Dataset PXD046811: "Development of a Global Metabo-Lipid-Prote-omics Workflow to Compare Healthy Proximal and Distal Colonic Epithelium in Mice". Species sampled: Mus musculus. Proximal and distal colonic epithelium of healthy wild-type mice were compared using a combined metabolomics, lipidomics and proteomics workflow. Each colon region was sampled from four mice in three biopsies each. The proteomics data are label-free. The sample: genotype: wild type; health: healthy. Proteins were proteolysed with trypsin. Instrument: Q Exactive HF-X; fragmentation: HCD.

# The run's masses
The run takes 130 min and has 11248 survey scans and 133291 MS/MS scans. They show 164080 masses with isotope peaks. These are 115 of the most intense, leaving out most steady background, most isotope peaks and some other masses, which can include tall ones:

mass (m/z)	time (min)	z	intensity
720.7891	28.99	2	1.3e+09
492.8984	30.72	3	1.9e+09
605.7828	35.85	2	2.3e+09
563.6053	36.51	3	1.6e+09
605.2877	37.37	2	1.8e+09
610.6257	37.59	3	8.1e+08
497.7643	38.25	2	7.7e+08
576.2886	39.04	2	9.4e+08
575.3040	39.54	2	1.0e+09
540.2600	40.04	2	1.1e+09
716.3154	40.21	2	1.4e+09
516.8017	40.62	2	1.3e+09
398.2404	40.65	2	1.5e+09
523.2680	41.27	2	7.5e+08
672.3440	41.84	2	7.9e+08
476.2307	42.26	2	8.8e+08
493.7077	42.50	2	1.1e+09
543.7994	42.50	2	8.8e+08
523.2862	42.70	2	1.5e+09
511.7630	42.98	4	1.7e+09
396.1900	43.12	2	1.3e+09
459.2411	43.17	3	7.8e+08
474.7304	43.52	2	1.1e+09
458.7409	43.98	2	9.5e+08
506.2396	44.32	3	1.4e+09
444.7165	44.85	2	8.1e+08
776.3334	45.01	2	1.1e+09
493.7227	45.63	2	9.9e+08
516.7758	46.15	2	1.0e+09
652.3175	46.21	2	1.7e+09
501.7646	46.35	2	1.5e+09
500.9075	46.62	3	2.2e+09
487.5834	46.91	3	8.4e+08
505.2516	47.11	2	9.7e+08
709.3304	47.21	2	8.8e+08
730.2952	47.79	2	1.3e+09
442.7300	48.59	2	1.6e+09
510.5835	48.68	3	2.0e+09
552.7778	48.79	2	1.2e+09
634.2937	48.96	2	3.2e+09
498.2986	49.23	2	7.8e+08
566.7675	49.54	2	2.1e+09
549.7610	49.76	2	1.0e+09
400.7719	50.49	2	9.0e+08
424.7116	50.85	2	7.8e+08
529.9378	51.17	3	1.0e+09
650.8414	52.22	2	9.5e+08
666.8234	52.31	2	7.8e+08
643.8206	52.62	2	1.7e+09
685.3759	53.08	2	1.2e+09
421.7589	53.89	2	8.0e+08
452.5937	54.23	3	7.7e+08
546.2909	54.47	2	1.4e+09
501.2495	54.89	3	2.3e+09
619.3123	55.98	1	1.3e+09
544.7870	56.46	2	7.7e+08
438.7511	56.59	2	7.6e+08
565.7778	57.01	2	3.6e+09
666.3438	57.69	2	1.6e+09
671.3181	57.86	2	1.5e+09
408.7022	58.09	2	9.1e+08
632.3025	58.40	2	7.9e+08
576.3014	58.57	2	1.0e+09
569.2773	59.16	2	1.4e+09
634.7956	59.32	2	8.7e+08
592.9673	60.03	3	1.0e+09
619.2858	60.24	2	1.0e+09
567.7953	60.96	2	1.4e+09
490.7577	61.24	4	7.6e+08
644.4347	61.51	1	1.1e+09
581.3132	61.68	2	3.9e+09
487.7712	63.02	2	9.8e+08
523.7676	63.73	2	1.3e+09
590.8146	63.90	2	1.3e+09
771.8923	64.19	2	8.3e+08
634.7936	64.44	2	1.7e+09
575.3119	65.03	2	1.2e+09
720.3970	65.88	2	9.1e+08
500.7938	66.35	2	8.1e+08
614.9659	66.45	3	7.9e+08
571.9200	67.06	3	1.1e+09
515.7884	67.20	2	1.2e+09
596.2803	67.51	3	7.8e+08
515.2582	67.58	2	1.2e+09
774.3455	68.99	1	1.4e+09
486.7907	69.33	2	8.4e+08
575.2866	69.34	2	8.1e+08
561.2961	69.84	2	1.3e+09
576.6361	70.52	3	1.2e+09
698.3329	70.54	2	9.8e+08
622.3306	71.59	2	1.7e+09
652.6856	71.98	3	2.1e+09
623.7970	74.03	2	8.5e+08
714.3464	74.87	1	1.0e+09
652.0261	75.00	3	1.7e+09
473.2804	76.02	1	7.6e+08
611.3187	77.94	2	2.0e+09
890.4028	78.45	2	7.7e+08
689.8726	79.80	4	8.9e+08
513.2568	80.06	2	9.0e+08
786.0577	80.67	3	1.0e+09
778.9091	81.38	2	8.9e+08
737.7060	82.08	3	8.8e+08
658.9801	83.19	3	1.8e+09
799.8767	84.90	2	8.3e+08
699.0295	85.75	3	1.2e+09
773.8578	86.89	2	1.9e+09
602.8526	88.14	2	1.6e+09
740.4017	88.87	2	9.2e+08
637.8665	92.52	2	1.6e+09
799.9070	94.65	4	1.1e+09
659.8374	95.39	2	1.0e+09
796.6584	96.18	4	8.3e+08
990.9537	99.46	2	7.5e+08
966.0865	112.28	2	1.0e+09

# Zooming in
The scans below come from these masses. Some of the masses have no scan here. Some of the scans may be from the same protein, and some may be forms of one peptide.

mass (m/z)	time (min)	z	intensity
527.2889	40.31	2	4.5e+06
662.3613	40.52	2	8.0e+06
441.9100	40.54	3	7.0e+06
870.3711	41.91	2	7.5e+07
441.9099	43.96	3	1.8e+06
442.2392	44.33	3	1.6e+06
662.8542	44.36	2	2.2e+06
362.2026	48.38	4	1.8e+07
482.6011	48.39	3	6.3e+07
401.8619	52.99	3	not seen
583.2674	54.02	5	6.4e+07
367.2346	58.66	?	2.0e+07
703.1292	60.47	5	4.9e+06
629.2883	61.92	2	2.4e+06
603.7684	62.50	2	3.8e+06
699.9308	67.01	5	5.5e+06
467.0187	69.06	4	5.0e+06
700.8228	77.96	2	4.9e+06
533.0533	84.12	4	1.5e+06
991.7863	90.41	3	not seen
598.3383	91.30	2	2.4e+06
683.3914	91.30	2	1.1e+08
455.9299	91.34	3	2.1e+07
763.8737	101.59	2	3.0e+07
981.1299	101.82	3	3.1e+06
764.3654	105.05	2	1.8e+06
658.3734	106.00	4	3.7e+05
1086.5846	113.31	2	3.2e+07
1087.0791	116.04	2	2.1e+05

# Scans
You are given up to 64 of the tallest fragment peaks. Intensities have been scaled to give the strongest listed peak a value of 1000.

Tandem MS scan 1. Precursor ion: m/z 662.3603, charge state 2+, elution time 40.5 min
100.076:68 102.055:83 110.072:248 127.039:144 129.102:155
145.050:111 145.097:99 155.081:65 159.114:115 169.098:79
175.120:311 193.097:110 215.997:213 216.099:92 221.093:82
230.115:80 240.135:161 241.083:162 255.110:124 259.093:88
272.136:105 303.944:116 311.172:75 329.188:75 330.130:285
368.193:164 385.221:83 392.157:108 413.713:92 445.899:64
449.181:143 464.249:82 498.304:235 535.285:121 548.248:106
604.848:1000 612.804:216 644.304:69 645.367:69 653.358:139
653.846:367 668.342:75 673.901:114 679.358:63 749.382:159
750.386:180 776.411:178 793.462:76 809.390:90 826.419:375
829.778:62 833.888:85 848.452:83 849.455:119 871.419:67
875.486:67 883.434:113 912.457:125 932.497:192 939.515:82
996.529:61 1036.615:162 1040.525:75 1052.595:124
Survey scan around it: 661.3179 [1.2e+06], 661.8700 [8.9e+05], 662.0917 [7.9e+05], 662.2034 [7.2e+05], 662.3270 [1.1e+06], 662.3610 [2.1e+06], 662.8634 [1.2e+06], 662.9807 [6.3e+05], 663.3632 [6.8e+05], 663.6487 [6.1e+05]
Annotation:
175.120: y1 +R
826.419: y7
413.713: y7++
1052.595: y9 +LL
604.848: y10++ +R
272.136: b2 +DR
385.221: b3 +L
498.304: b4 +L
793.462: b7 +PPT
809.390: y7-NH3
255.110: b2-NH3
368.193: b3-NH3
653.358: p-H2O++
653.846: p-NH3++
Shortlist: {"DRLLPPTQNNR": "99%"}
From: Collagen alpha-1(VI) chain (Col6a1, Q04857)

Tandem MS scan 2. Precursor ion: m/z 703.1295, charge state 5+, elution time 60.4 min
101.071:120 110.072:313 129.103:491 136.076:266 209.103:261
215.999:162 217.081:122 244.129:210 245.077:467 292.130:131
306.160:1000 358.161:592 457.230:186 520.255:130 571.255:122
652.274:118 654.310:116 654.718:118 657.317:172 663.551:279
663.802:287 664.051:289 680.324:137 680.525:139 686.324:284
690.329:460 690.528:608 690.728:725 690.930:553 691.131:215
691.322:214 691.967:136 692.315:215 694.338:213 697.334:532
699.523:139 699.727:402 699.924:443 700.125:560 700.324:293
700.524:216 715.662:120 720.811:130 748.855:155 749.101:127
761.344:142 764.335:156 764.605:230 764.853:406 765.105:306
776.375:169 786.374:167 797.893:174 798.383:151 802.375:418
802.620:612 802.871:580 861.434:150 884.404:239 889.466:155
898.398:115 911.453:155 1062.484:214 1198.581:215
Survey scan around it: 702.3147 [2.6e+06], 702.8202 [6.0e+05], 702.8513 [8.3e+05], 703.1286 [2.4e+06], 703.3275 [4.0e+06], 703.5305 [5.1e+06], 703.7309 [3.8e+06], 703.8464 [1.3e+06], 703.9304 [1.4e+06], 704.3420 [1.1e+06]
Annotation:
306.160: y2 +MR
520.255: y4 +VD
657.317: y5 +H
652.274: y10++
720.811: y11++ +H
764.335: y12++ +S
691.967: y17+++
715.662: y18+++ +A
761.344: y19+++ +H
884.404: y23+++
654.310: y28^5
245.077: b2 +DE
358.161: b3 +L
457.230: b4 +V
861.434: b7 +KFE
797.893: b15++
911.453: b17++ +VQ
217.081: a2
690.329: p-CH4SO^5
699.523: p-H2O^5
699.727: p-NH3^5
101.071: Q immonium
110.072: H immonium
136.076: Y immonium
690.528: p-CH4SO^5 isotope
690.728: p-CH4SO^5 2nd isotope
690.930: p-CH4SO^5 3rd isotope
699.924: p-NH3^5 isotope
700.125: p-NH3^5 2nd isotope
700.324: p-NH3^5 3rd isotope
Shortlist: {"DELVKFEPGQSHAGVVQYSHNQM[Oxidation]QEHVDMR": "99%"}
From: Collagen alpha-1(VI) chain (Col6a1, Q04857)

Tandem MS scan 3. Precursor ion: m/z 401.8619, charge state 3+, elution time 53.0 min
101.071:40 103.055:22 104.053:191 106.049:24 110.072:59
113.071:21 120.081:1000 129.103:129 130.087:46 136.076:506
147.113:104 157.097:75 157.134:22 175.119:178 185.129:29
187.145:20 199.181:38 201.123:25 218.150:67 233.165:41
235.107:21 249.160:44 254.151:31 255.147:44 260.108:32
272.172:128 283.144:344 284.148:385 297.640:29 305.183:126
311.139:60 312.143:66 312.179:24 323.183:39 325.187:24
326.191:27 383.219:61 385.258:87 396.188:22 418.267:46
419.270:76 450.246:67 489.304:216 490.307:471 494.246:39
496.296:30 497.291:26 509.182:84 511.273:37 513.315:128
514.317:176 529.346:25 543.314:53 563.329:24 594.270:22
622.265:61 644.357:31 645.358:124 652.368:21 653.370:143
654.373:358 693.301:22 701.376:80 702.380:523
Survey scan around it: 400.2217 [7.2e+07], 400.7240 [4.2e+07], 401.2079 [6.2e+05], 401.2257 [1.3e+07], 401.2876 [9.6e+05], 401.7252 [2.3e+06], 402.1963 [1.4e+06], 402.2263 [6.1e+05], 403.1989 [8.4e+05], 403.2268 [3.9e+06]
Annotation: none made
Shortlist: unknown

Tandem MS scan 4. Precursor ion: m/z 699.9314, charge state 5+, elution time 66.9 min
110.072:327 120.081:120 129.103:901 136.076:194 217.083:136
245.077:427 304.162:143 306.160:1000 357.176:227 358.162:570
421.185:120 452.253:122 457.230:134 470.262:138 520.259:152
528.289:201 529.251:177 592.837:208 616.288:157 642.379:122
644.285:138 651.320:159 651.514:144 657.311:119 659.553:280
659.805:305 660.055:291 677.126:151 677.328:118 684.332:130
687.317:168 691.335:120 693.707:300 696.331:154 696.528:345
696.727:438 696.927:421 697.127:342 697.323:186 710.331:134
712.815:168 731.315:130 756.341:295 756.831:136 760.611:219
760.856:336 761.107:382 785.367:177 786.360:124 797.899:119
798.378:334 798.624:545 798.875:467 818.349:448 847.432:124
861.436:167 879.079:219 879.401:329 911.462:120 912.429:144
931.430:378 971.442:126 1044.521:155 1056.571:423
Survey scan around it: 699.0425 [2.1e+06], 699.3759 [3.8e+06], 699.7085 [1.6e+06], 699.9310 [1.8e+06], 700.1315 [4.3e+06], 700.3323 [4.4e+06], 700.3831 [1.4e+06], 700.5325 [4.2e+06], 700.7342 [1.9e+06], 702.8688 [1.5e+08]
Against scan 2, the neutral mass is about 15.99 Da lighter. Recurring here: scan 2's b3, b4, b7, b15++, b17++, y2, y4 and y5. Moved by the same mass, divided by the ion's charge: scan 2's y10++ to 644.285, y11++ to 712.815, y12++ to 756.341, y18+++ to 710.331, y23+++ to 879.079.
Annotation:
306.160: y2 +MR
421.185: y3 +D
520.259: y4 +V
657.311: y5 +H
786.360: y6 +E
644.285: y10++
712.815: y11++ +H
756.341: y12++ +S
710.331: y18+++
879.079: y23+++
245.077: b2 +DE
358.162: b3 +L
457.230: b4 +V
861.436: b7 +KFE
684.332: b12++
797.899: b15++ +AGV
847.432: b16++ +V
911.462: b17++ +Q
691.335: b19+++ +YS
217.083: a2
696.331: p-H2O^5
696.528: p-NH3^5
110.072: H immonium
120.081: F immonium
136.076: Y immonium
696.727: p-NH3^5 isotope
696.927: p-NH3^5 2nd isotope
697.127: p-NH3^5 3rd isotope
Shortlist: {"DELVKFEPGQSHAGVVQYSHNQMQEHVDMR": "99%"}
From: Collagen alpha-1(VI) chain (Col6a1, Q04857)
Another precursor seems to contribute: ENLLLSDSPPC[Carbamidomethyl]R/2 at m/z 700.85, with b3 357.176, b4 470.262, y5 616.288, y6 731.315, y7 818.349, y8 931.430, y9 1044.521

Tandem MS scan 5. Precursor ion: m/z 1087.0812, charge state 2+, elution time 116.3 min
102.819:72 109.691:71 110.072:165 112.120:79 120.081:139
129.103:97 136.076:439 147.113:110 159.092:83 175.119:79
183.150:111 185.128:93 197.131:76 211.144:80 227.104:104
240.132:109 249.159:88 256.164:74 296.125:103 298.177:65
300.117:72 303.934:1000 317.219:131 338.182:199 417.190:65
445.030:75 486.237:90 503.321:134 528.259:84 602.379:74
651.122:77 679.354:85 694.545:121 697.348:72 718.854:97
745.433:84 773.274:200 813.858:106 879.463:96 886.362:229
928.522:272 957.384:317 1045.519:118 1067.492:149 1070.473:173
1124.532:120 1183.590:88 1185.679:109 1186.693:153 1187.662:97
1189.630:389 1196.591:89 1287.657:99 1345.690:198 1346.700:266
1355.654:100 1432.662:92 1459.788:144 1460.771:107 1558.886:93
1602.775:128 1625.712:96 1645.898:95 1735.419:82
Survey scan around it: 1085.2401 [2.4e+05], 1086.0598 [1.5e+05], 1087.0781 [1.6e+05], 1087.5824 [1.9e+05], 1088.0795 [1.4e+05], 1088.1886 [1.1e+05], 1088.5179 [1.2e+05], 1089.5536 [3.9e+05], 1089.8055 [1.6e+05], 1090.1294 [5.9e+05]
Annotation:
147.113: y1 +K
317.219: y3 +GI
503.321: y5 +SV
602.379: y6 +V
1346.700: y13
1459.788: y14 +L
1645.898: y16 +SV
928.522: y18++ +PL
528.259: b5
129.103: y1-H2O
300.117: b3-H2O
Shortlist: {"DTTPLSVLC[Carbamidomethyl]GADIQ[Deamidated]VVSVGIK": "80%"}
From: Collagen alpha-1(VI) chain (Col6a1, Q04857), if the peptide is right

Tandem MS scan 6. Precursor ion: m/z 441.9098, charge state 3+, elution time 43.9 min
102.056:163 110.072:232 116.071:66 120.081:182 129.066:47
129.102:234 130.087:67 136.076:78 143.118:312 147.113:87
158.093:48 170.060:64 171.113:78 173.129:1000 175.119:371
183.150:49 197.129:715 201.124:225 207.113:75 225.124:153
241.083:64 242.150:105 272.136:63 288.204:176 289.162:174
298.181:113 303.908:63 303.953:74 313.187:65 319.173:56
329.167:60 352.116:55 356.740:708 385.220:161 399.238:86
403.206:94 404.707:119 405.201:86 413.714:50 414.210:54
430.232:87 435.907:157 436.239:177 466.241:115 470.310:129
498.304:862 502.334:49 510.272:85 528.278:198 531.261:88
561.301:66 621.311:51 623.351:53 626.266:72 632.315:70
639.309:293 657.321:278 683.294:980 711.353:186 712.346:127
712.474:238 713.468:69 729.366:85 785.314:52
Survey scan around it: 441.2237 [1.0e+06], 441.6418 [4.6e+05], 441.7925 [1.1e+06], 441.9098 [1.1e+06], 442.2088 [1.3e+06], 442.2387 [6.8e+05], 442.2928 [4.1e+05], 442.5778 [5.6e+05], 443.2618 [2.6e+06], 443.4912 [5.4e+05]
Same neutral mass as scan 1, in a different charge state, but 3 min later. Shared peaks include scan 1's b2, b3, b4, y1 and y7++.
Annotation:
175.119: y1 +R
289.162: y2 +N
403.206: y3 +N
531.261: y4 +Q
632.315: y5 +T
729.366: y6 +P
413.714: y7++ +P
272.136: b2 +DR
385.220: b3 +L
498.304: b4 +L
298.181: b5++ +P
158.093: y1-NH3
711.353: y6-H2O
712.346: y6-NH3
404.707: y7-H2O++
405.201: y7-NH3++
470.310: a4
435.907: p-H2O+++
436.239: p-NH3+++
Shortlist: {"DRLLPPTQNNR": "99%"}
From: Collagen alpha-1(VI) chain (Col6a1, Q04857)

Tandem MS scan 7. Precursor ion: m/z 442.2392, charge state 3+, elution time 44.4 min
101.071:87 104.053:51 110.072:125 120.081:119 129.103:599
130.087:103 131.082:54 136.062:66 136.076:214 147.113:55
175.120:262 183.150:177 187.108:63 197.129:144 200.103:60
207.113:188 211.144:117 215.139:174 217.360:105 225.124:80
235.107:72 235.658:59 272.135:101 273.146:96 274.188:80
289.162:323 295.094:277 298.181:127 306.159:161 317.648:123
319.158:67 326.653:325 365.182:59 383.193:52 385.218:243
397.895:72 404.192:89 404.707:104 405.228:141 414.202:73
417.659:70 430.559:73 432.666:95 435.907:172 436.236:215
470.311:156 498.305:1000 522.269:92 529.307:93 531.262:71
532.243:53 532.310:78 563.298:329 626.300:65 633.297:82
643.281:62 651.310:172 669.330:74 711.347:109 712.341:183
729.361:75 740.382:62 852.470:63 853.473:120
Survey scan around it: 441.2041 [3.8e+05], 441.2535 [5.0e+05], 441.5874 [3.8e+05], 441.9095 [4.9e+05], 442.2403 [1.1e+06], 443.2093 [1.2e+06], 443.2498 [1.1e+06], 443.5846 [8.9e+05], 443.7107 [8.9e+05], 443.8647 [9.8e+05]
Compared with scan 6, this peptide measures about 0.99 Da heavier. The peaks in common include scan 6's b2, b3, b4, b5++, y1 and y2. Shifted by that mass, divided by the ion's charge: that scan's y3 to 404.192, y4 to 532.243, y5 to 633.297, y7++ to 414.202.
Annotation:
175.120: y1 +R
289.162: y2 +N
404.192: y3 +N[Deamidated]
532.243: y4 +Q
633.297: y5 +T
414.202: y7++ +PP
272.135: b2 +DR
385.218: b3 +L
498.305: b4 +L
298.181: b5++ +P
712.341: y6-H2O
470.311: a4
436.236: p-H2O+++
101.071: Q immonium
Shortlist: {"DRLLPPTQN[Deamidated]NR": "90%", "DRLLPPTQNN[Deamidated]R": "10%"}
Positional isomers that this scan does not fully resolve.
From: Collagen alpha-1(VI) chain (Col6a1, Q04857)

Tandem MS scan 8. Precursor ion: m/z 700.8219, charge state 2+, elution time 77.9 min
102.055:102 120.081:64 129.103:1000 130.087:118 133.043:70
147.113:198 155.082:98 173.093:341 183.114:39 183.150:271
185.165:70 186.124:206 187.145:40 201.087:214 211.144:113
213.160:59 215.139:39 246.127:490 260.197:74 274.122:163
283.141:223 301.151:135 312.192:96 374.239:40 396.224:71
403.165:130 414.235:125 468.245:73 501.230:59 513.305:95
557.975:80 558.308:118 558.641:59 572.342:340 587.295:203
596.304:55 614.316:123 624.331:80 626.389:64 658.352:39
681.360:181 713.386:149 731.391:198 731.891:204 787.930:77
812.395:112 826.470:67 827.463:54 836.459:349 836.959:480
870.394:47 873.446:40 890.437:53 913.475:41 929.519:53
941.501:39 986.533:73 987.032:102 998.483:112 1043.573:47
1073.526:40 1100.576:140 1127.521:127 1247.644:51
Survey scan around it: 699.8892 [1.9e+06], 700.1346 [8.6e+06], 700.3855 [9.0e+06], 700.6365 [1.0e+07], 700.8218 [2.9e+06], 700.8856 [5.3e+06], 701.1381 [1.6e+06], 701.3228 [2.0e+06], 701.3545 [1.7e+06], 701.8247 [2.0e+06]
Annotation:
147.113: y1 +K
468.245: y4 +GYT
624.331: y6 +GV
681.360: y7 +G
812.395: y8 +M
998.483: y9 +W
1127.521: y10 +E
274.122: b2 +C[Carbamidomethyl]I
403.165: b3 +E
129.103: y1-H2O
130.087: y1-NH3
133.043: a1
246.127: a2
102.055: E immonium
Shortlist: {"C[Carbamidomethyl]IEWMGGVGYTK": "99%"}
From: Short/branched chain specific acyl-CoA dehydrogenase, mitochondrial (Acadsb, Q9DBL1)

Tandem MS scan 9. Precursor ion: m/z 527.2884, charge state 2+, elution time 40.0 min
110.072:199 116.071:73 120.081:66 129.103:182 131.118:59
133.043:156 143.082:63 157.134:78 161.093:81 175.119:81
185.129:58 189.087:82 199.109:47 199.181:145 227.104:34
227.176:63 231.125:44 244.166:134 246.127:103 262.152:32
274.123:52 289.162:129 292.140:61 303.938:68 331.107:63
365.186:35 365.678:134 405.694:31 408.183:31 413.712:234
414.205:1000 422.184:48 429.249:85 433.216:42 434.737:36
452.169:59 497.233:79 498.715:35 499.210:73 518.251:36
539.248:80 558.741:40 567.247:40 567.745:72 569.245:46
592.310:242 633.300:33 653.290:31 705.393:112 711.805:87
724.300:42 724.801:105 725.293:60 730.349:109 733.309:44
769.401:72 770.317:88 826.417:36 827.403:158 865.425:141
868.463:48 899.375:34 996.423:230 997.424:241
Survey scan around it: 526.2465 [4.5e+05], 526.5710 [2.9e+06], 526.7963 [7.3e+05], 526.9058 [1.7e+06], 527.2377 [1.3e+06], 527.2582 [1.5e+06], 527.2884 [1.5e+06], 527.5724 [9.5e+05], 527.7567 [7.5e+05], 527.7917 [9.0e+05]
Relative to scan 7, the neutral mass is about 271.13 Da lighter. Recurring here: scan 7's y1, y2, y5 and y7++. Shifted by that mass: scan 7's b4 to 227.176 (b2 here).
Annotation:
175.119: y1 +R
289.162: y2 +N
633.300: y5 +TQN[Deamidated]
730.349: y6 +P
365.678: y6++
827.403: y7 +P
414.205: y7++
227.176: b2 +LL
405.694: y7-NH3++
199.181: a2
539.248: internal-PPTQN[Deamidated]
653.290: internal-PPTQN[Deamidated]N
Shortlist: {"LLPPTQN[Deamidated]NR": "90%", "LLPPTQ[Deamidated]NNR": "5%"}
Positional isomers that this scan does not fully resolve.
From: Collagen alpha-1(VI) chain (Col6a1, Q04857)

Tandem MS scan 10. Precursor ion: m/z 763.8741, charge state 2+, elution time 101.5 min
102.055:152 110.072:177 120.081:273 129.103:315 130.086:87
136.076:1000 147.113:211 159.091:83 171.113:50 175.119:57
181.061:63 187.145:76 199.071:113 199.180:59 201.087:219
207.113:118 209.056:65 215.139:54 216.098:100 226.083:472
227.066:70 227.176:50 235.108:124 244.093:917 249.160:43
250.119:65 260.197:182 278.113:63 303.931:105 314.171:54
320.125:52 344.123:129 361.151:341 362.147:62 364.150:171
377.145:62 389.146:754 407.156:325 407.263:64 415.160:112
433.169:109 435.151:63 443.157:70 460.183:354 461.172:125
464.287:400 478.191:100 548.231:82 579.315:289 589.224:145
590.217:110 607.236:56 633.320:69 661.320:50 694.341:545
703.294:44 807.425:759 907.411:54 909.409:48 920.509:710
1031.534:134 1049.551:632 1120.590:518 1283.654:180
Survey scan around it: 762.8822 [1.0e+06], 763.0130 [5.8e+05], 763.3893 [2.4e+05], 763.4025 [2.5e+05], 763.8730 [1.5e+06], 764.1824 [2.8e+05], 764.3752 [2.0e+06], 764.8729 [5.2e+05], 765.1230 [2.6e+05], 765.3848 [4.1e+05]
Annotation:
147.113: y1 +K
260.197: y2 +L
407.263: y3 +F
464.287: y4 +G
579.315: y5 +D
694.341: y6 +D
807.425: y7 +L
920.509: y8 +L
1049.551: y9 +E
1120.590: y10 +A
1283.654: y11 +Y
244.093: b2 +EN
407.156: b3 +Y
478.191: b4 +A
607.236: b5 +E
129.103: y1-H2O
130.086: y1-NH3
1031.534: y9-H2O
633.320: y11-H2O++
226.083: b2-H2O
227.066: b2-NH3
389.146: b3-H2O
460.183: b4-H2O
461.172: b4-NH3
589.224: b5-H2O
703.294: b6-NH3
102.055: a1
216.098: a2
199.180: internal-LL-CO
201.087: internal-AE
207.113: internal-YA-CO
227.176: internal-LL
235.108: internal-YA
250.119: internal-NY-CO
278.113: internal-NY
314.171: internal-AEL
320.125: internal-DGF
364.150: internal-YAE
435.151: internal-DDGF
120.081: F immonium
136.076: Y immonium
Shortlist: {"ENYAELLDDGFLK": "99%"}
From: Collagen alpha-1(VI) chain (Col6a1, Q04857)

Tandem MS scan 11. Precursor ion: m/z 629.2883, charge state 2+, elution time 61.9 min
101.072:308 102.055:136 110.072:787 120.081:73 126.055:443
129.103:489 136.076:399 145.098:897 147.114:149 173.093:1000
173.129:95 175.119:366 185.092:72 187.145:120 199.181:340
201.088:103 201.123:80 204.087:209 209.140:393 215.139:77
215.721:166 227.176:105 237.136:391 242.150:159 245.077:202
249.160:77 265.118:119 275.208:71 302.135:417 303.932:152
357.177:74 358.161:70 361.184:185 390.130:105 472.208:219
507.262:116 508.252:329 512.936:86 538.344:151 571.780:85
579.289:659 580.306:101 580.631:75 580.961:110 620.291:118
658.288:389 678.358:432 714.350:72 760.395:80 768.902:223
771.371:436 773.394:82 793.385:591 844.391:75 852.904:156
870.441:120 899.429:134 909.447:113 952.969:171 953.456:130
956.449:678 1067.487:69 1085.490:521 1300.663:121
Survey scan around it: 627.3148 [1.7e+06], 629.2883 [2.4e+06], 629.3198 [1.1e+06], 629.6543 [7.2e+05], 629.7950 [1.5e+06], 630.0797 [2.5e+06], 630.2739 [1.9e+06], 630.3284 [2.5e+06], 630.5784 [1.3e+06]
Annotation:
175.119: y1 +R
361.184: y3 +GE
508.252: y4 +F
579.289: y5 +A
678.358: y6 +V
793.385: y7 +D
956.449: y8 +Y
1085.490: y9 +E
173.093: b2 +TA
302.135: b3 +E
1067.487: y9-H2O
145.098: a2
620.291: p-H2O++
201.088: internal-AE
102.055: E immonium
120.081: F immonium
136.076: Y immonium
Shortlist: {"TAEYDVAFGER": "90%"}
From: Collagen alpha-1(VI) chain (Col6a1, Q04857)

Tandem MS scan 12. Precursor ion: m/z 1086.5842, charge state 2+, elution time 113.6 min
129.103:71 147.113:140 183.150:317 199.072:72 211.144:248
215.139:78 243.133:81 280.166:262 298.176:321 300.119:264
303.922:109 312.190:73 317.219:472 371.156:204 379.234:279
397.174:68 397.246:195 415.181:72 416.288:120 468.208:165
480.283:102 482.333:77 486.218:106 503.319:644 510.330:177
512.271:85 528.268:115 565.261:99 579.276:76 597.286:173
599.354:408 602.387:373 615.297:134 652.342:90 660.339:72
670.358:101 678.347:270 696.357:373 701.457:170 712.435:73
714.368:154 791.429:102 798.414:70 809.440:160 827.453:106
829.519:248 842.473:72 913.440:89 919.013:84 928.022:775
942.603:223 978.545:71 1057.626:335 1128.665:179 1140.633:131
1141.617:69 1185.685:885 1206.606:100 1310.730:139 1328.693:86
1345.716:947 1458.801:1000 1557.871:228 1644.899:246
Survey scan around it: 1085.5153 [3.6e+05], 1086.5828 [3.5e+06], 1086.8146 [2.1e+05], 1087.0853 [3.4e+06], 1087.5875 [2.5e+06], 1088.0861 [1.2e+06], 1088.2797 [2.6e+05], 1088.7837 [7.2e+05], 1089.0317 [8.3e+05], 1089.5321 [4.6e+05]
Annotation:
147.113: y1 +K
317.219: y3 +GI
416.288: y4 +V
503.319: y5 +S
602.387: y6 +V
701.457: y7 +V
829.519: y8 +Q
942.603: y9 +I
1057.626: y10 +D
1128.665: y11 +A
1185.685: y12 +G
1345.716: y13 +C[Carbamidomethyl]
1458.801: y14 +L
1557.871: y15 +V
1644.899: y16 +S
928.022: y18++ +PL
978.545: y19++ +T
415.181: b4
528.268: b5 +L
615.297: b6 +S
714.368: b7 +V
827.453: b8 +L
129.103: y1-H2O
1328.693: y13-NH3
919.013: y18-H2O++
199.072: b2-H2O
300.119: b3-H2O
397.174: b4-H2O
597.286: b6-H2O
696.357: b7-H2O
809.440: b8-H2O
183.150: internal-PL-CO
211.144: internal-PL
280.166: internal-PLS-H2O
298.176: internal-PLS
312.190: internal-TPL
397.246: internal-PLSV
510.330: internal-PLSVL
670.358: internal-PLSVLC[Carbamidomethyl]
Shortlist: {"DTTPLSVLC[Carbamidomethyl]GADIQVVSVGIK": "99%"}
From: Collagen alpha-1(VI) chain (Col6a1, Q04857)

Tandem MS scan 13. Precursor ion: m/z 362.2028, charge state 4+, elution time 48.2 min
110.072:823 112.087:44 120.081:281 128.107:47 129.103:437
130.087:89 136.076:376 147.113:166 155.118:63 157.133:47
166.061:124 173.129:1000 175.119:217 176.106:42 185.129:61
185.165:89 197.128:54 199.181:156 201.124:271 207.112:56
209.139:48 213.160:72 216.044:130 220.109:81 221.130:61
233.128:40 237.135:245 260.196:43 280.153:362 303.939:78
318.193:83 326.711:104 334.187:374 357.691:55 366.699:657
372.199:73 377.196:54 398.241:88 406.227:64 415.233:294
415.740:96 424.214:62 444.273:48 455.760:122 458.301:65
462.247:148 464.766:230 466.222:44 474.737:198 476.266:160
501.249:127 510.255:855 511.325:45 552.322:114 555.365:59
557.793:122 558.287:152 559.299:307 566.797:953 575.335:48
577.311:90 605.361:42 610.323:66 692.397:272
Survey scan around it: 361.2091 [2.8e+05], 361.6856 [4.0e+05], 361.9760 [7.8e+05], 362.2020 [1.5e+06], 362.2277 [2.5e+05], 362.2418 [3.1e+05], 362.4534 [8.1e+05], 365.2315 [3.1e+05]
Annotation:
175.119: y1 +R
366.699: y5++
424.214: y6++ +D
474.737: y7++ +T
510.255: y8++ +A
566.797: y9++ +I
201.124: b2 +LS
558.287: b10++
357.691: y5-H2O++
466.222: y7-NH3++
501.249: y8-H2O++
557.793: y9-H2O++
173.129: a2
157.133: internal-IA-CO
185.129: internal-IA
110.072: H immonium
112.087: R-NH3 immonium
136.076: Y immonium
Shortlist: {"LSIIATDHTYRR": "99%"}
From: Collagen alpha-1(VI) chain (Col6a1, Q04857)

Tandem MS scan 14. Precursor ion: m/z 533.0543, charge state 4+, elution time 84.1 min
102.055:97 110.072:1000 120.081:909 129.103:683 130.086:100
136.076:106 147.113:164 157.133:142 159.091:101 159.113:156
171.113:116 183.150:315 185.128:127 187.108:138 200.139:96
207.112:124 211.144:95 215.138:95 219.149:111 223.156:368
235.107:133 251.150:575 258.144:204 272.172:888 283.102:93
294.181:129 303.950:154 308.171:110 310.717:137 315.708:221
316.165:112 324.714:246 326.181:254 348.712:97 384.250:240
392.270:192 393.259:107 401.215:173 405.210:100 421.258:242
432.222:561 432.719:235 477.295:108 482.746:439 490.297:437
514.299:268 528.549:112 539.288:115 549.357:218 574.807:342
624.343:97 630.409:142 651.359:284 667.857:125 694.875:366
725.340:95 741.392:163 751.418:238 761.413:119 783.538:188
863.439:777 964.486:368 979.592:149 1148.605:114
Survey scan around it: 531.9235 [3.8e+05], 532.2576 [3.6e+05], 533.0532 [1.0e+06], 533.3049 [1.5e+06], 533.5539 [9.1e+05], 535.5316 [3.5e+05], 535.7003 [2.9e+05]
Annotation:
272.172: y2 +PR
401.215: y3 +E
514.299: y4 +L
651.359: y5 +H
326.181: y5++
863.439: y7 +PD
432.222: y7++
964.486: y8 +T
482.746: y8++
539.288: y9++ +I
1148.605: y10 +A
574.807: y10++
624.343: y11++ +V
667.857: y12++ +S
741.392: y13++ +F
251.150: b2 +HL
308.171: b3 +G
421.258: b4 +I
549.357: b5 +K
324.714: b6++ +V
630.409: b6-H2O
315.708: b6-H2O++
223.156: a2
393.259: a4
528.549: p-H2O++++
157.133: internal-AI-CO
159.113: internal-SV-CO
171.113: internal-LG
185.128: internal-AI
187.108: internal-SV
207.112: internal-FS-CO
215.138: internal-IT
235.107: internal-FS
258.144: internal-SVA
102.055: E immonium
110.072: H immonium
120.081: F immonium
Shortlist: {"HLGIKVFSVAITPDHLEPR": "99%"}
From: Collagen alpha-1(VI) chain (Col6a1, Q04857)

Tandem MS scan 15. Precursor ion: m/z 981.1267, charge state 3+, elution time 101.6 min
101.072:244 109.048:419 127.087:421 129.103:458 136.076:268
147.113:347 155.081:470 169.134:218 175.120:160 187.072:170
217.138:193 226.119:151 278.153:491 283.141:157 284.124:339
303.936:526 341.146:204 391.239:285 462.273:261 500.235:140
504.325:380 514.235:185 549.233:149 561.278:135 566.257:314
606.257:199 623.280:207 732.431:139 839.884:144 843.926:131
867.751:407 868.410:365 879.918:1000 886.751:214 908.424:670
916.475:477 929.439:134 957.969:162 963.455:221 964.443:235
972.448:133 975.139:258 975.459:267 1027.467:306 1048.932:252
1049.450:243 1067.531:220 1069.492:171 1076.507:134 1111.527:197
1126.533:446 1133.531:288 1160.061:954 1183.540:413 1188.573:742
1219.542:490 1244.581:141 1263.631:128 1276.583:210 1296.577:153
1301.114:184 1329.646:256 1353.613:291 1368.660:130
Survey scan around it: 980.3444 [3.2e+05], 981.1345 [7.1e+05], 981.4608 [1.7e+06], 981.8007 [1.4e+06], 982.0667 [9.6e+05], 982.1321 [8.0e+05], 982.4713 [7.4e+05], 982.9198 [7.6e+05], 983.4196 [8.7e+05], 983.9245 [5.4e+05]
Annotation:
147.113: y1 +K
278.153: y2 +M
391.239: y3 +I
504.325: y4 +I
732.431: y6 +LD
1263.631: y10
879.918: y15++
908.424: y16++ +G
957.969: y17++ +V
1111.527: y20++ +P[Oxidation]GH
1160.061: y21++ +P
1188.573: y22++ +G
1301.114: y24++ +PQ
1329.646: y25++ +G
155.081: b2 +GP
284.124: b3 +E
341.146: b4 +G
566.257: b6 +PQ
623.280: b7 +G
1027.467: b11
514.235: b11++
1126.533: b12 +V
1183.540: b13 +G
1296.577: b14 +P[Oxidation]
839.884: b18++
1048.932: b21++ +EC[Carbamidomethyl]E
1219.542: b24++ +ILD
129.103: y1-H2O
549.233: b6-NH3
606.257: b7-NH3
127.087: a2
975.139: p-H2O+++
975.459: p-NH3+++
187.072: internal-EG
226.119: internal-PQ
283.141: internal-GPQ
561.278: internal-PP[Oxidation]GHVG
101.072: Q immonium
Shortlist: {"GPEGPQGPP[Oxidation]GHVGP[Oxidation]P[Oxidation]GPDEC[Carbamidomethyl]EILDIIMK": "35%", "GPEGPQGPP[Oxidation]GHVGPP[Oxidation]GP[Oxidation]DEC[Carbamidomethyl]EILDIIMK": "35%"}
Positional isomers that this scan does not fully resolve.
From: Collagen alpha-1(VI) chain (Col6a1, Q04857), if the peptide is right

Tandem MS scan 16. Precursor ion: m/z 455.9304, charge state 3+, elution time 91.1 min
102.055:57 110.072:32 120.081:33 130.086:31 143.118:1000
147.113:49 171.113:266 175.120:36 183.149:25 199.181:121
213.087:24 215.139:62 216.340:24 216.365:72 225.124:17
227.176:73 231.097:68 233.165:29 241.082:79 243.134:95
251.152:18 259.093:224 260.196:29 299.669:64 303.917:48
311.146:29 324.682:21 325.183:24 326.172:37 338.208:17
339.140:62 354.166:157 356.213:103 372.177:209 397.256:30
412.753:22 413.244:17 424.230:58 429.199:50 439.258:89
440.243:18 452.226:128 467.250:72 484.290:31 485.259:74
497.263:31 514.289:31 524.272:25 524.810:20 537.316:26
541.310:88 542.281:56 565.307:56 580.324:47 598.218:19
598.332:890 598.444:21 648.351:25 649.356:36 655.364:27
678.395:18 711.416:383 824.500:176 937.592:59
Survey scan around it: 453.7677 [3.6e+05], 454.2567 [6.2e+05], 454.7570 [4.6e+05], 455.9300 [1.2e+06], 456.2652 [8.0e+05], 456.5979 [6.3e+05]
Annotation:
147.113: y1 +K
260.196: y2 +L
397.256: y3 +H
484.290: y4 +S
541.310: y5 +G
598.332: y6 +G
299.669: y6++
711.416: y7 +I
356.213: y7++
824.500: y8 +L
412.753: y8++
937.592: y9 +L
171.113: b2 +GL
429.199: b4 +EE
542.281: b5 +L
655.364: b6 +L
130.086: y1-NH3
580.324: y6-H2O
524.810: y10-H2O++
524.272: b5-H2O
143.118: a2
514.289: a5
199.181: internal-LL-CO
215.139: internal-LE-CO
225.124: internal-LE-H2O
227.176: internal-LL
231.097: internal-EE-CO
241.082: internal-EE-H2O
243.134: internal-LE
251.152: internal-HL
259.093: internal-EE
339.140: internal-GGSH
354.166: internal-LEE-H2O
372.177: internal-LEE
485.259: internal-LEEL
102.055: E immonium
110.072: H immonium
Shortlist: {"GLEELLIGGSHLK": "99%"}
From: Collagen alpha-1(VI) chain (Col6a1, Q04857)

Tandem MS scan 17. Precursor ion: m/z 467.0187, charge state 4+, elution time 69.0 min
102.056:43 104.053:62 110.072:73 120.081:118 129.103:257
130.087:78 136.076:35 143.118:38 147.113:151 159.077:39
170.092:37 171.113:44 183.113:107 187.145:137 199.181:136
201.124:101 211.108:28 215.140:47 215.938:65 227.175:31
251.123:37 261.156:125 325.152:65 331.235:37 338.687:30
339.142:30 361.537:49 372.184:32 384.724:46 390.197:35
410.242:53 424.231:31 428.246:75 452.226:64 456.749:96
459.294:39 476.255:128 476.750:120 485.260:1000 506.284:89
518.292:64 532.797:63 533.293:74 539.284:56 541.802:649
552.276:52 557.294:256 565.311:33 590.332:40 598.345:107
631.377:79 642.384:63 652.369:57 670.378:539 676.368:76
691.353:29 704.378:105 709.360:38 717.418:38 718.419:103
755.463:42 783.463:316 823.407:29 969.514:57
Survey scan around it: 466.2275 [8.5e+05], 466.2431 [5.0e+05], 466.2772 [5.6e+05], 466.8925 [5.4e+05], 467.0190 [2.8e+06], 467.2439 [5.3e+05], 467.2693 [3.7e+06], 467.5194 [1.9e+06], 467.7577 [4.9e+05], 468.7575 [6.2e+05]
Annotation:
147.113: y1 +K
261.156: y2 +N
390.197: y3 +E
518.292: y4 +K
631.377: y5 +L
384.724: y6++ +H
456.749: y8++ +GS
969.514: y9 +G
485.260: y9++
541.802: y10++ +I
361.537: y10+++
598.345: y11++ +L
428.246: b4
557.294: b5 +E
670.378: b6 +L
783.463: b7 +L
129.103: y1-H2O
130.087: y1-NH3
476.255: y9-H2O++
476.750: y9-NH3++
532.797: y10-H2O++
533.293: y10-NH3++
410.242: b4-H2O
539.284: b5-H2O
652.369: b6-H2O
642.384: a6
755.463: a7
143.118: internal-GL-CO
171.113: internal-GL
199.181: internal-LL-CO
227.175: internal-LL
339.142: internal-GGSH
102.056: E immonium
110.072: H immonium
Shortlist: {"KGLEELLIGGSHLKENK": "99%"}
From: Collagen alpha-1(VI) chain (Col6a1, Q04857)

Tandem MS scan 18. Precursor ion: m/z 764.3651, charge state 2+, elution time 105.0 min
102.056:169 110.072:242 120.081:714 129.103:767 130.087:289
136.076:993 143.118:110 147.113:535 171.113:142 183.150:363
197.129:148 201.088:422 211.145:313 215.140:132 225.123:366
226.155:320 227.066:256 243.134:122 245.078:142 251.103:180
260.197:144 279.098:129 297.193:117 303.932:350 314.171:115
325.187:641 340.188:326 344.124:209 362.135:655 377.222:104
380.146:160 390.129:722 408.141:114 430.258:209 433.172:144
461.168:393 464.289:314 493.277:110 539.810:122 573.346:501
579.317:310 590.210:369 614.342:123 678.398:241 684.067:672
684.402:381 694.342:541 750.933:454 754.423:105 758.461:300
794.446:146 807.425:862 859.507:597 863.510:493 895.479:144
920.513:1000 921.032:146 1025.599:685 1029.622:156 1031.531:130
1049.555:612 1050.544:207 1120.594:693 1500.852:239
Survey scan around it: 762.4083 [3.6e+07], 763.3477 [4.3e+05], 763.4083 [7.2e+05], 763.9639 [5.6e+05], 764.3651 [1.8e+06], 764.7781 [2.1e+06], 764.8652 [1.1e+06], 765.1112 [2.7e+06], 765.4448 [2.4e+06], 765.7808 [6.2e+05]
Compared with scan 10, this peptide measures about 0.98 Da heavier. The peaks in common include scan 10's y2, y4, y5, y6, y7, y8, y9 and y10. Moved by the same mass: scan 10's b2 to 245.078, b3 to 408.141.
Annotation:
147.113: y1 +K
260.197: y2 +L
464.289: y4 +GF
579.317: y5 +D
694.342: y6 +D
807.425: y7 +L
920.513: y8 +L
1049.555: y9 +E
1120.594: y10 +A
245.078: b2 +EN[Deamidated]
408.141: b3 +Y
129.103: y1-H2O
130.087: y1-NH3
227.066: b2-H2O
390.129: b3-H2O
461.168: b4-H2O
590.210: b5-H2O
102.056: a1
380.146: a3
201.088: internal-AE
215.140: internal-EL-CO
225.123: internal-EL-H2O
243.134: internal-EL
251.103: internal-N[Deamidated]Y-CO
279.098: internal-N[Deamidated]Y
314.171: internal-AEL
120.081: F immonium
136.076: Y immonium
Shortlist: {"EN[Deamidated]YAELLDDGFLK": "98%"}
From: Collagen alpha-1(VI) chain (Col6a1, Q04857)

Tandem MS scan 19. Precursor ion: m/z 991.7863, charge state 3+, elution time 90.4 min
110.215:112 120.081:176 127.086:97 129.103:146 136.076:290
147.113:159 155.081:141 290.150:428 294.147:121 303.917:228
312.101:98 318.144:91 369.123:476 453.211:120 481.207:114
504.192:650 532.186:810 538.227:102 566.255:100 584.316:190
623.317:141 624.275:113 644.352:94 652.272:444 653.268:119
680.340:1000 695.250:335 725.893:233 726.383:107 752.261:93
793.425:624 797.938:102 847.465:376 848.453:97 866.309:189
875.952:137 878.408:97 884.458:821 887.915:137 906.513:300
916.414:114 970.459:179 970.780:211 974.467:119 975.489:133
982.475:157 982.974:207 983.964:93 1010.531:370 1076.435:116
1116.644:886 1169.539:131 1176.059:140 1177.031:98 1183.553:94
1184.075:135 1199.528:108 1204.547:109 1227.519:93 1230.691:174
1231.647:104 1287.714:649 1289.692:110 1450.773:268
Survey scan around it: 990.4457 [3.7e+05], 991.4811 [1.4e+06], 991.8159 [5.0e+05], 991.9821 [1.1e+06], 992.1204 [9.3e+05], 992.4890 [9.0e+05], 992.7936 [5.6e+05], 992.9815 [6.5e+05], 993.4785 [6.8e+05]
Annotation:
147.113: y1 +K
294.147: y2 +M[Oxidation]
887.915: y15++
916.414: y16++ +G
1176.059: y21++
1204.547: y22++ +G
155.081: b2 +GP
566.255: b6
1199.528: b13
1227.519: b24++
129.103: y1-H2O
127.086: a2
970.459: p-CH4SO+++
Shortlist: {"GPEGPQGP[Oxidation]P[Oxidation]GHVGPP[Oxidation]GP[Oxidation]DEC[Carbamidomethyl]EILDIIM[Oxidation]K": "15%", "GPEGPQGP[Oxidation]P[Oxidation]GHVGP[Oxidation]P[Oxidation]GPDEC[Carbamidomethyl]EILDIIM[Oxidation]K": "15%"}
Positional isomers that this scan does not fully resolve.
From: Collagen alpha-1(VI) chain (Col6a1, Q04857), if the peptide is right

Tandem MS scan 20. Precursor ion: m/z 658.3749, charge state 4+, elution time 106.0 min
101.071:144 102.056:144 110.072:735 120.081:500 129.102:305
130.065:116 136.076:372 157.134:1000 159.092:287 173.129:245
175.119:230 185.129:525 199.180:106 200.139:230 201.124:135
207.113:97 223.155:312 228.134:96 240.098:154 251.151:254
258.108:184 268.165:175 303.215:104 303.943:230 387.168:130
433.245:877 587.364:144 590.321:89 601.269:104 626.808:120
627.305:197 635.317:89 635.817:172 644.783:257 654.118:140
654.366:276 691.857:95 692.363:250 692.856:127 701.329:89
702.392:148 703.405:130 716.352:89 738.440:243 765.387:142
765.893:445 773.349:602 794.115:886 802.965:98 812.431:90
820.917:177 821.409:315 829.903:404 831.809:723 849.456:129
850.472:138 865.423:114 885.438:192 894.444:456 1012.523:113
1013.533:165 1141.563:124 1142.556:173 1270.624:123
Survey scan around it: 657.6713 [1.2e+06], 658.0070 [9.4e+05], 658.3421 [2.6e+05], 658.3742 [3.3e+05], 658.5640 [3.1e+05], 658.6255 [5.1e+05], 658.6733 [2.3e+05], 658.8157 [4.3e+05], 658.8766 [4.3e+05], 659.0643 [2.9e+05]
Annotation:
175.119: y1 +R
738.440: y13++
794.115: y20+++
831.809: y21+++ +L
251.151: b2 +HL
849.456: y7-NH3
223.155: a2
654.118: p-NH3++++
433.245: internal-GVLY
101.071: Q immonium
110.072: H immonium
120.081: F immonium
136.076: Y immonium
654.366: p-NH3++++ isotope
Shortlist: {"HLFRVPNYQALLRGVLYQTVSR": "60%"}
From: Collagen alpha-1(VI) chain (Col6a1, Q04857), if the peptide is right
Another precursor seems to contribute: ALEQFLQEYFDGNLKR/3 at m/z 657.67, with b2 185.129, y2 303.215, y5 587.364, y6 702.392, y8 1012.523, y9 1141.563

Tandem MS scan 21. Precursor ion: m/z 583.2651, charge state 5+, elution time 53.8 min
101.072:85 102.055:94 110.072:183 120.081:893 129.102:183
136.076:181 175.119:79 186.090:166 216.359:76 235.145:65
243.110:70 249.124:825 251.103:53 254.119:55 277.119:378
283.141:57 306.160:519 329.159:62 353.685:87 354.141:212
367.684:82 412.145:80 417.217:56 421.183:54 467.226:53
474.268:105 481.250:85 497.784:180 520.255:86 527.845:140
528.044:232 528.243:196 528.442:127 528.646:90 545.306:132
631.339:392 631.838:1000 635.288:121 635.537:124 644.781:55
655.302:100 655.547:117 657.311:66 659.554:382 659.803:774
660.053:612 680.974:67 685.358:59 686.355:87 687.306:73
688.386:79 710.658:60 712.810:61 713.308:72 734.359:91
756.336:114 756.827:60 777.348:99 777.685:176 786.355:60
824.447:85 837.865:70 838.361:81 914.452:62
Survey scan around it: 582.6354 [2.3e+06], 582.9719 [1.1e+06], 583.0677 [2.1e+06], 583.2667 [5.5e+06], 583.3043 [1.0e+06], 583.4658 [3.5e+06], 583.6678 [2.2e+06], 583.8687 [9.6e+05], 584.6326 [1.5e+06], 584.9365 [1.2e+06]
Annotation:
175.119: y1 +R
306.160: y2 +M
421.183: y3 +D
520.255: y4 +V
657.311: y5 +H
329.159: y5++
786.355: y6 +E
644.781: y10++
713.308: y11++ +H
756.827: y12++ +S
838.361: y13++ +Y
710.658: y18+++
756.336: y19+++ +H
528.044: y23^5
277.119: b2 +FE
249.124: a2
283.141: internal-PGQ
101.072: Q immonium
102.055: E immonium
110.072: H immonium
120.081: F immonium
136.076: Y immonium
528.243: y23^5 isotope
528.442: y23^5 2nd isotope
528.646: y23^5 3rd isotope
Shortlist: {"FEPGQSHAGVVQYSHN[Deamidated]QMQEHVDMR": "35%", "FEPGQSHAGVVQYSHNQMQEHVDMR at M+1": "35%", "FEPGQSHAGVVQYSHNQMQ[Deamidated]EHVDMR": "5%", "FEPGQSHAGVVQYSHNQ[Deamidated]MQEHVDMR": "5%"}
From: Collagen alpha-1(VI) chain (Col6a1, Q04857)

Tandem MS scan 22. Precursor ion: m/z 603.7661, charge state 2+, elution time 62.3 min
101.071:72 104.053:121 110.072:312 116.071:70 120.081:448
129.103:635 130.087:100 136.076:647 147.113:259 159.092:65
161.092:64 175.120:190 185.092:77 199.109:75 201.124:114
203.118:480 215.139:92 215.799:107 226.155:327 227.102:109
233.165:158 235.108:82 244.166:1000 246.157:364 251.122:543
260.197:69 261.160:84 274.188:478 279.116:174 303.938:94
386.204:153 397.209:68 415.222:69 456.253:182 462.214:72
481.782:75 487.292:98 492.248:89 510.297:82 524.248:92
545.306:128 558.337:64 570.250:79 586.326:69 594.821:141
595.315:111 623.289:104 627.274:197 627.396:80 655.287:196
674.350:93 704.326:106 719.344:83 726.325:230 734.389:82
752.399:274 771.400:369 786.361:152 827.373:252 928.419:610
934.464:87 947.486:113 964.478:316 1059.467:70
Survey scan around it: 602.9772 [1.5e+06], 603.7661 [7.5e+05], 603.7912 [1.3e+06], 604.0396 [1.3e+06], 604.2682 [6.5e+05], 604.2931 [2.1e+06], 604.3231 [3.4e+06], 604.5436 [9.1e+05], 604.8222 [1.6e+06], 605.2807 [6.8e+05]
Annotation:
175.120: y1 +R
246.157: y2 +A
524.248: y4 +YD
655.287: y5 +M
726.325: y6 +A
827.373: y7 +T
928.419: y8 +T
1059.467: y9 +M
279.116: b2 +FM
251.122: a2
104.053: M immonium
120.081: F immonium
136.076: Y immonium
Shortlist: {"FMTTAMYDAR": "99%"}
From: Regulator of nonsense transcripts 1 (Upf1, Q9EPU0)

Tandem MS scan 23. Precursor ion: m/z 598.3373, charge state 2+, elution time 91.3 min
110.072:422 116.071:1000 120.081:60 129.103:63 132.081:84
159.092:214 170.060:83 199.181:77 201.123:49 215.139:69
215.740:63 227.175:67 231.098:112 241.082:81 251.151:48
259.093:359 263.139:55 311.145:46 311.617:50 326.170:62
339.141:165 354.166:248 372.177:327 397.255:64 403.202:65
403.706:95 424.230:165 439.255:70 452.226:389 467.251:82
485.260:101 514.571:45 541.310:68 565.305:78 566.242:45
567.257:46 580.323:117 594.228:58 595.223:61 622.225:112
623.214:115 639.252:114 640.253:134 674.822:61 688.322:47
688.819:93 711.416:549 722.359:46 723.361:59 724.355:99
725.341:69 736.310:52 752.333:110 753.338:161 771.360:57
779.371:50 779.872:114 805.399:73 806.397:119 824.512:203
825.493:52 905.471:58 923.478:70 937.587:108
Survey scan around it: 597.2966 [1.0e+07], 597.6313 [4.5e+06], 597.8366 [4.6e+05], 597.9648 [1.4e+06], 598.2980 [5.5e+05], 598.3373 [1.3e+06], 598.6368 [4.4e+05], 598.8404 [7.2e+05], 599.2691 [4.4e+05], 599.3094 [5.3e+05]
Relative to scan 16, this peptide measures about 170.11 Da lighter. Recurring here: scan 16's y3, y5, y7 and y9. Shifted by that mass: that scan's b4 to 259.093 (b2 here), b5 to 372.177 (b3 here), b6 to 485.260 (b4 here).
Annotation:
397.255: y3 +HLK
541.310: y5 +GS
711.416: y7 +IG
937.587: y9 +LL
259.093: b2 +EE
372.177: b3 +L
485.260: b4 +L
129.103: y1-H2O
241.082: b2-H2O
354.166: b3-H2O
467.251: b4-H2O
231.098: a2
339.141: internal-GGSH
110.072: H immonium
Shortlist: {"EELLIGGSHLK": "99%"}
From: Collagen alpha-1(VI) chain (Col6a1, Q04857)

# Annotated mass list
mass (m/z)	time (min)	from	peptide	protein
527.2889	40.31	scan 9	LLPPTQN[Deamidated]NR (site uncertain)	Col6a1
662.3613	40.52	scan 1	DRLLPPTQNNR	Col6a1
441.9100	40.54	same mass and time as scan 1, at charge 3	DRLLPPTQNNR	Col6a1
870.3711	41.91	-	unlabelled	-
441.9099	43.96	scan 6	DRLLPPTQNNR	Col6a1
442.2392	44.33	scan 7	DRLLPPTQN[Deamidated]NR (site uncertain)	Col6a1
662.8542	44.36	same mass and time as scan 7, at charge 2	DRLLPPTQN[Deamidated]NR (site uncertain)	Col6a1
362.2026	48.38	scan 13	LSIIATDHTYRR	Col6a1
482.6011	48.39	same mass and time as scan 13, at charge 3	LSIIATDHTYRR	Col6a1
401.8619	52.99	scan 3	unlabelled	-
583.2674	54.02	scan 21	FEPGQSHAGVVQYSHN[Deamidated]QMQEHVDMR (modification uncertain)	Col6a1
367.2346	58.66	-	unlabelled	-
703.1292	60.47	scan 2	DELVKFEPGQSHAGVVQYSHNQM[Oxidation]QEHVDMR	Col6a1
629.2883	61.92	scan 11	TAEYDVAFGER	Col6a1
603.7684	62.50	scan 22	FMTTAMYDAR	Upf1
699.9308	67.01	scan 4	DELVKFEPGQSHAGVVQYSHNQMQEHVDMR	Col6a1
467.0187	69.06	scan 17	KGLEELLIGGSHLKENK	Col6a1
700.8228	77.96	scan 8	C[Carbamidomethyl]IEWMGGVGYTK	Acadsb
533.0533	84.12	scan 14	HLGIKVFSVAITPDHLEPR	Col6a1
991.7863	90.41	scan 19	GPEGPQGP[Oxidation]P[Oxidation]GHVGPP[Oxidation]GP[Oxidation]DEC[Carbamidomethyl]EILDIIM[Oxidation]K (only a guess)	Col6a1, if the peptide is right
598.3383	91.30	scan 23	EELLIGGSHLK	Col6a1
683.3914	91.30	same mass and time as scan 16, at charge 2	GLEELLIGGSHLK	Col6a1
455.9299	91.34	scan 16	GLEELLIGGSHLK	Col6a1
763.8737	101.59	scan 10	ENYAELLDDGFLK	Col6a1
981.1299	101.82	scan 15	GPEGPQGPP[Oxidation]GHVGP[Oxidation]P[Oxidation]GPDEC[Carbamidomethyl]EILDIIMK (only a guess)	Col6a1, if the peptide is right
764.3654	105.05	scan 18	EN[Deamidated]YAELLDDGFLK	Col6a1
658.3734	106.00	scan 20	HLFRVPNYQALLRGVLYQTVSR (uncertain)	Col6a1, if the peptide is right
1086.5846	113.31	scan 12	DTTPLSVLC[Carbamidomethyl]GADIQVVSVGIK	Col6a1
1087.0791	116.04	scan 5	DTTPLSVLC[Carbamidomethyl]GADIQ[Deamidated]VVSVGIK (uncertain)	Col6a1, if the peptide is right

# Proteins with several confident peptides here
- Scans 1, 2, 4, 6, 7, 9, 10, 11, 12, 13, 14, 16, 17, 18, 21 and 23: 12 peptides of Collagen alpha-1(VI) chain (Col6a1, Q04857). These scans cover residues 134-150, 180-210, 647-676, 711-721, 736-756, 788-800 and 988-998 of its 1025 residues. Scans 5, 15, 19 and 20 may belong here too.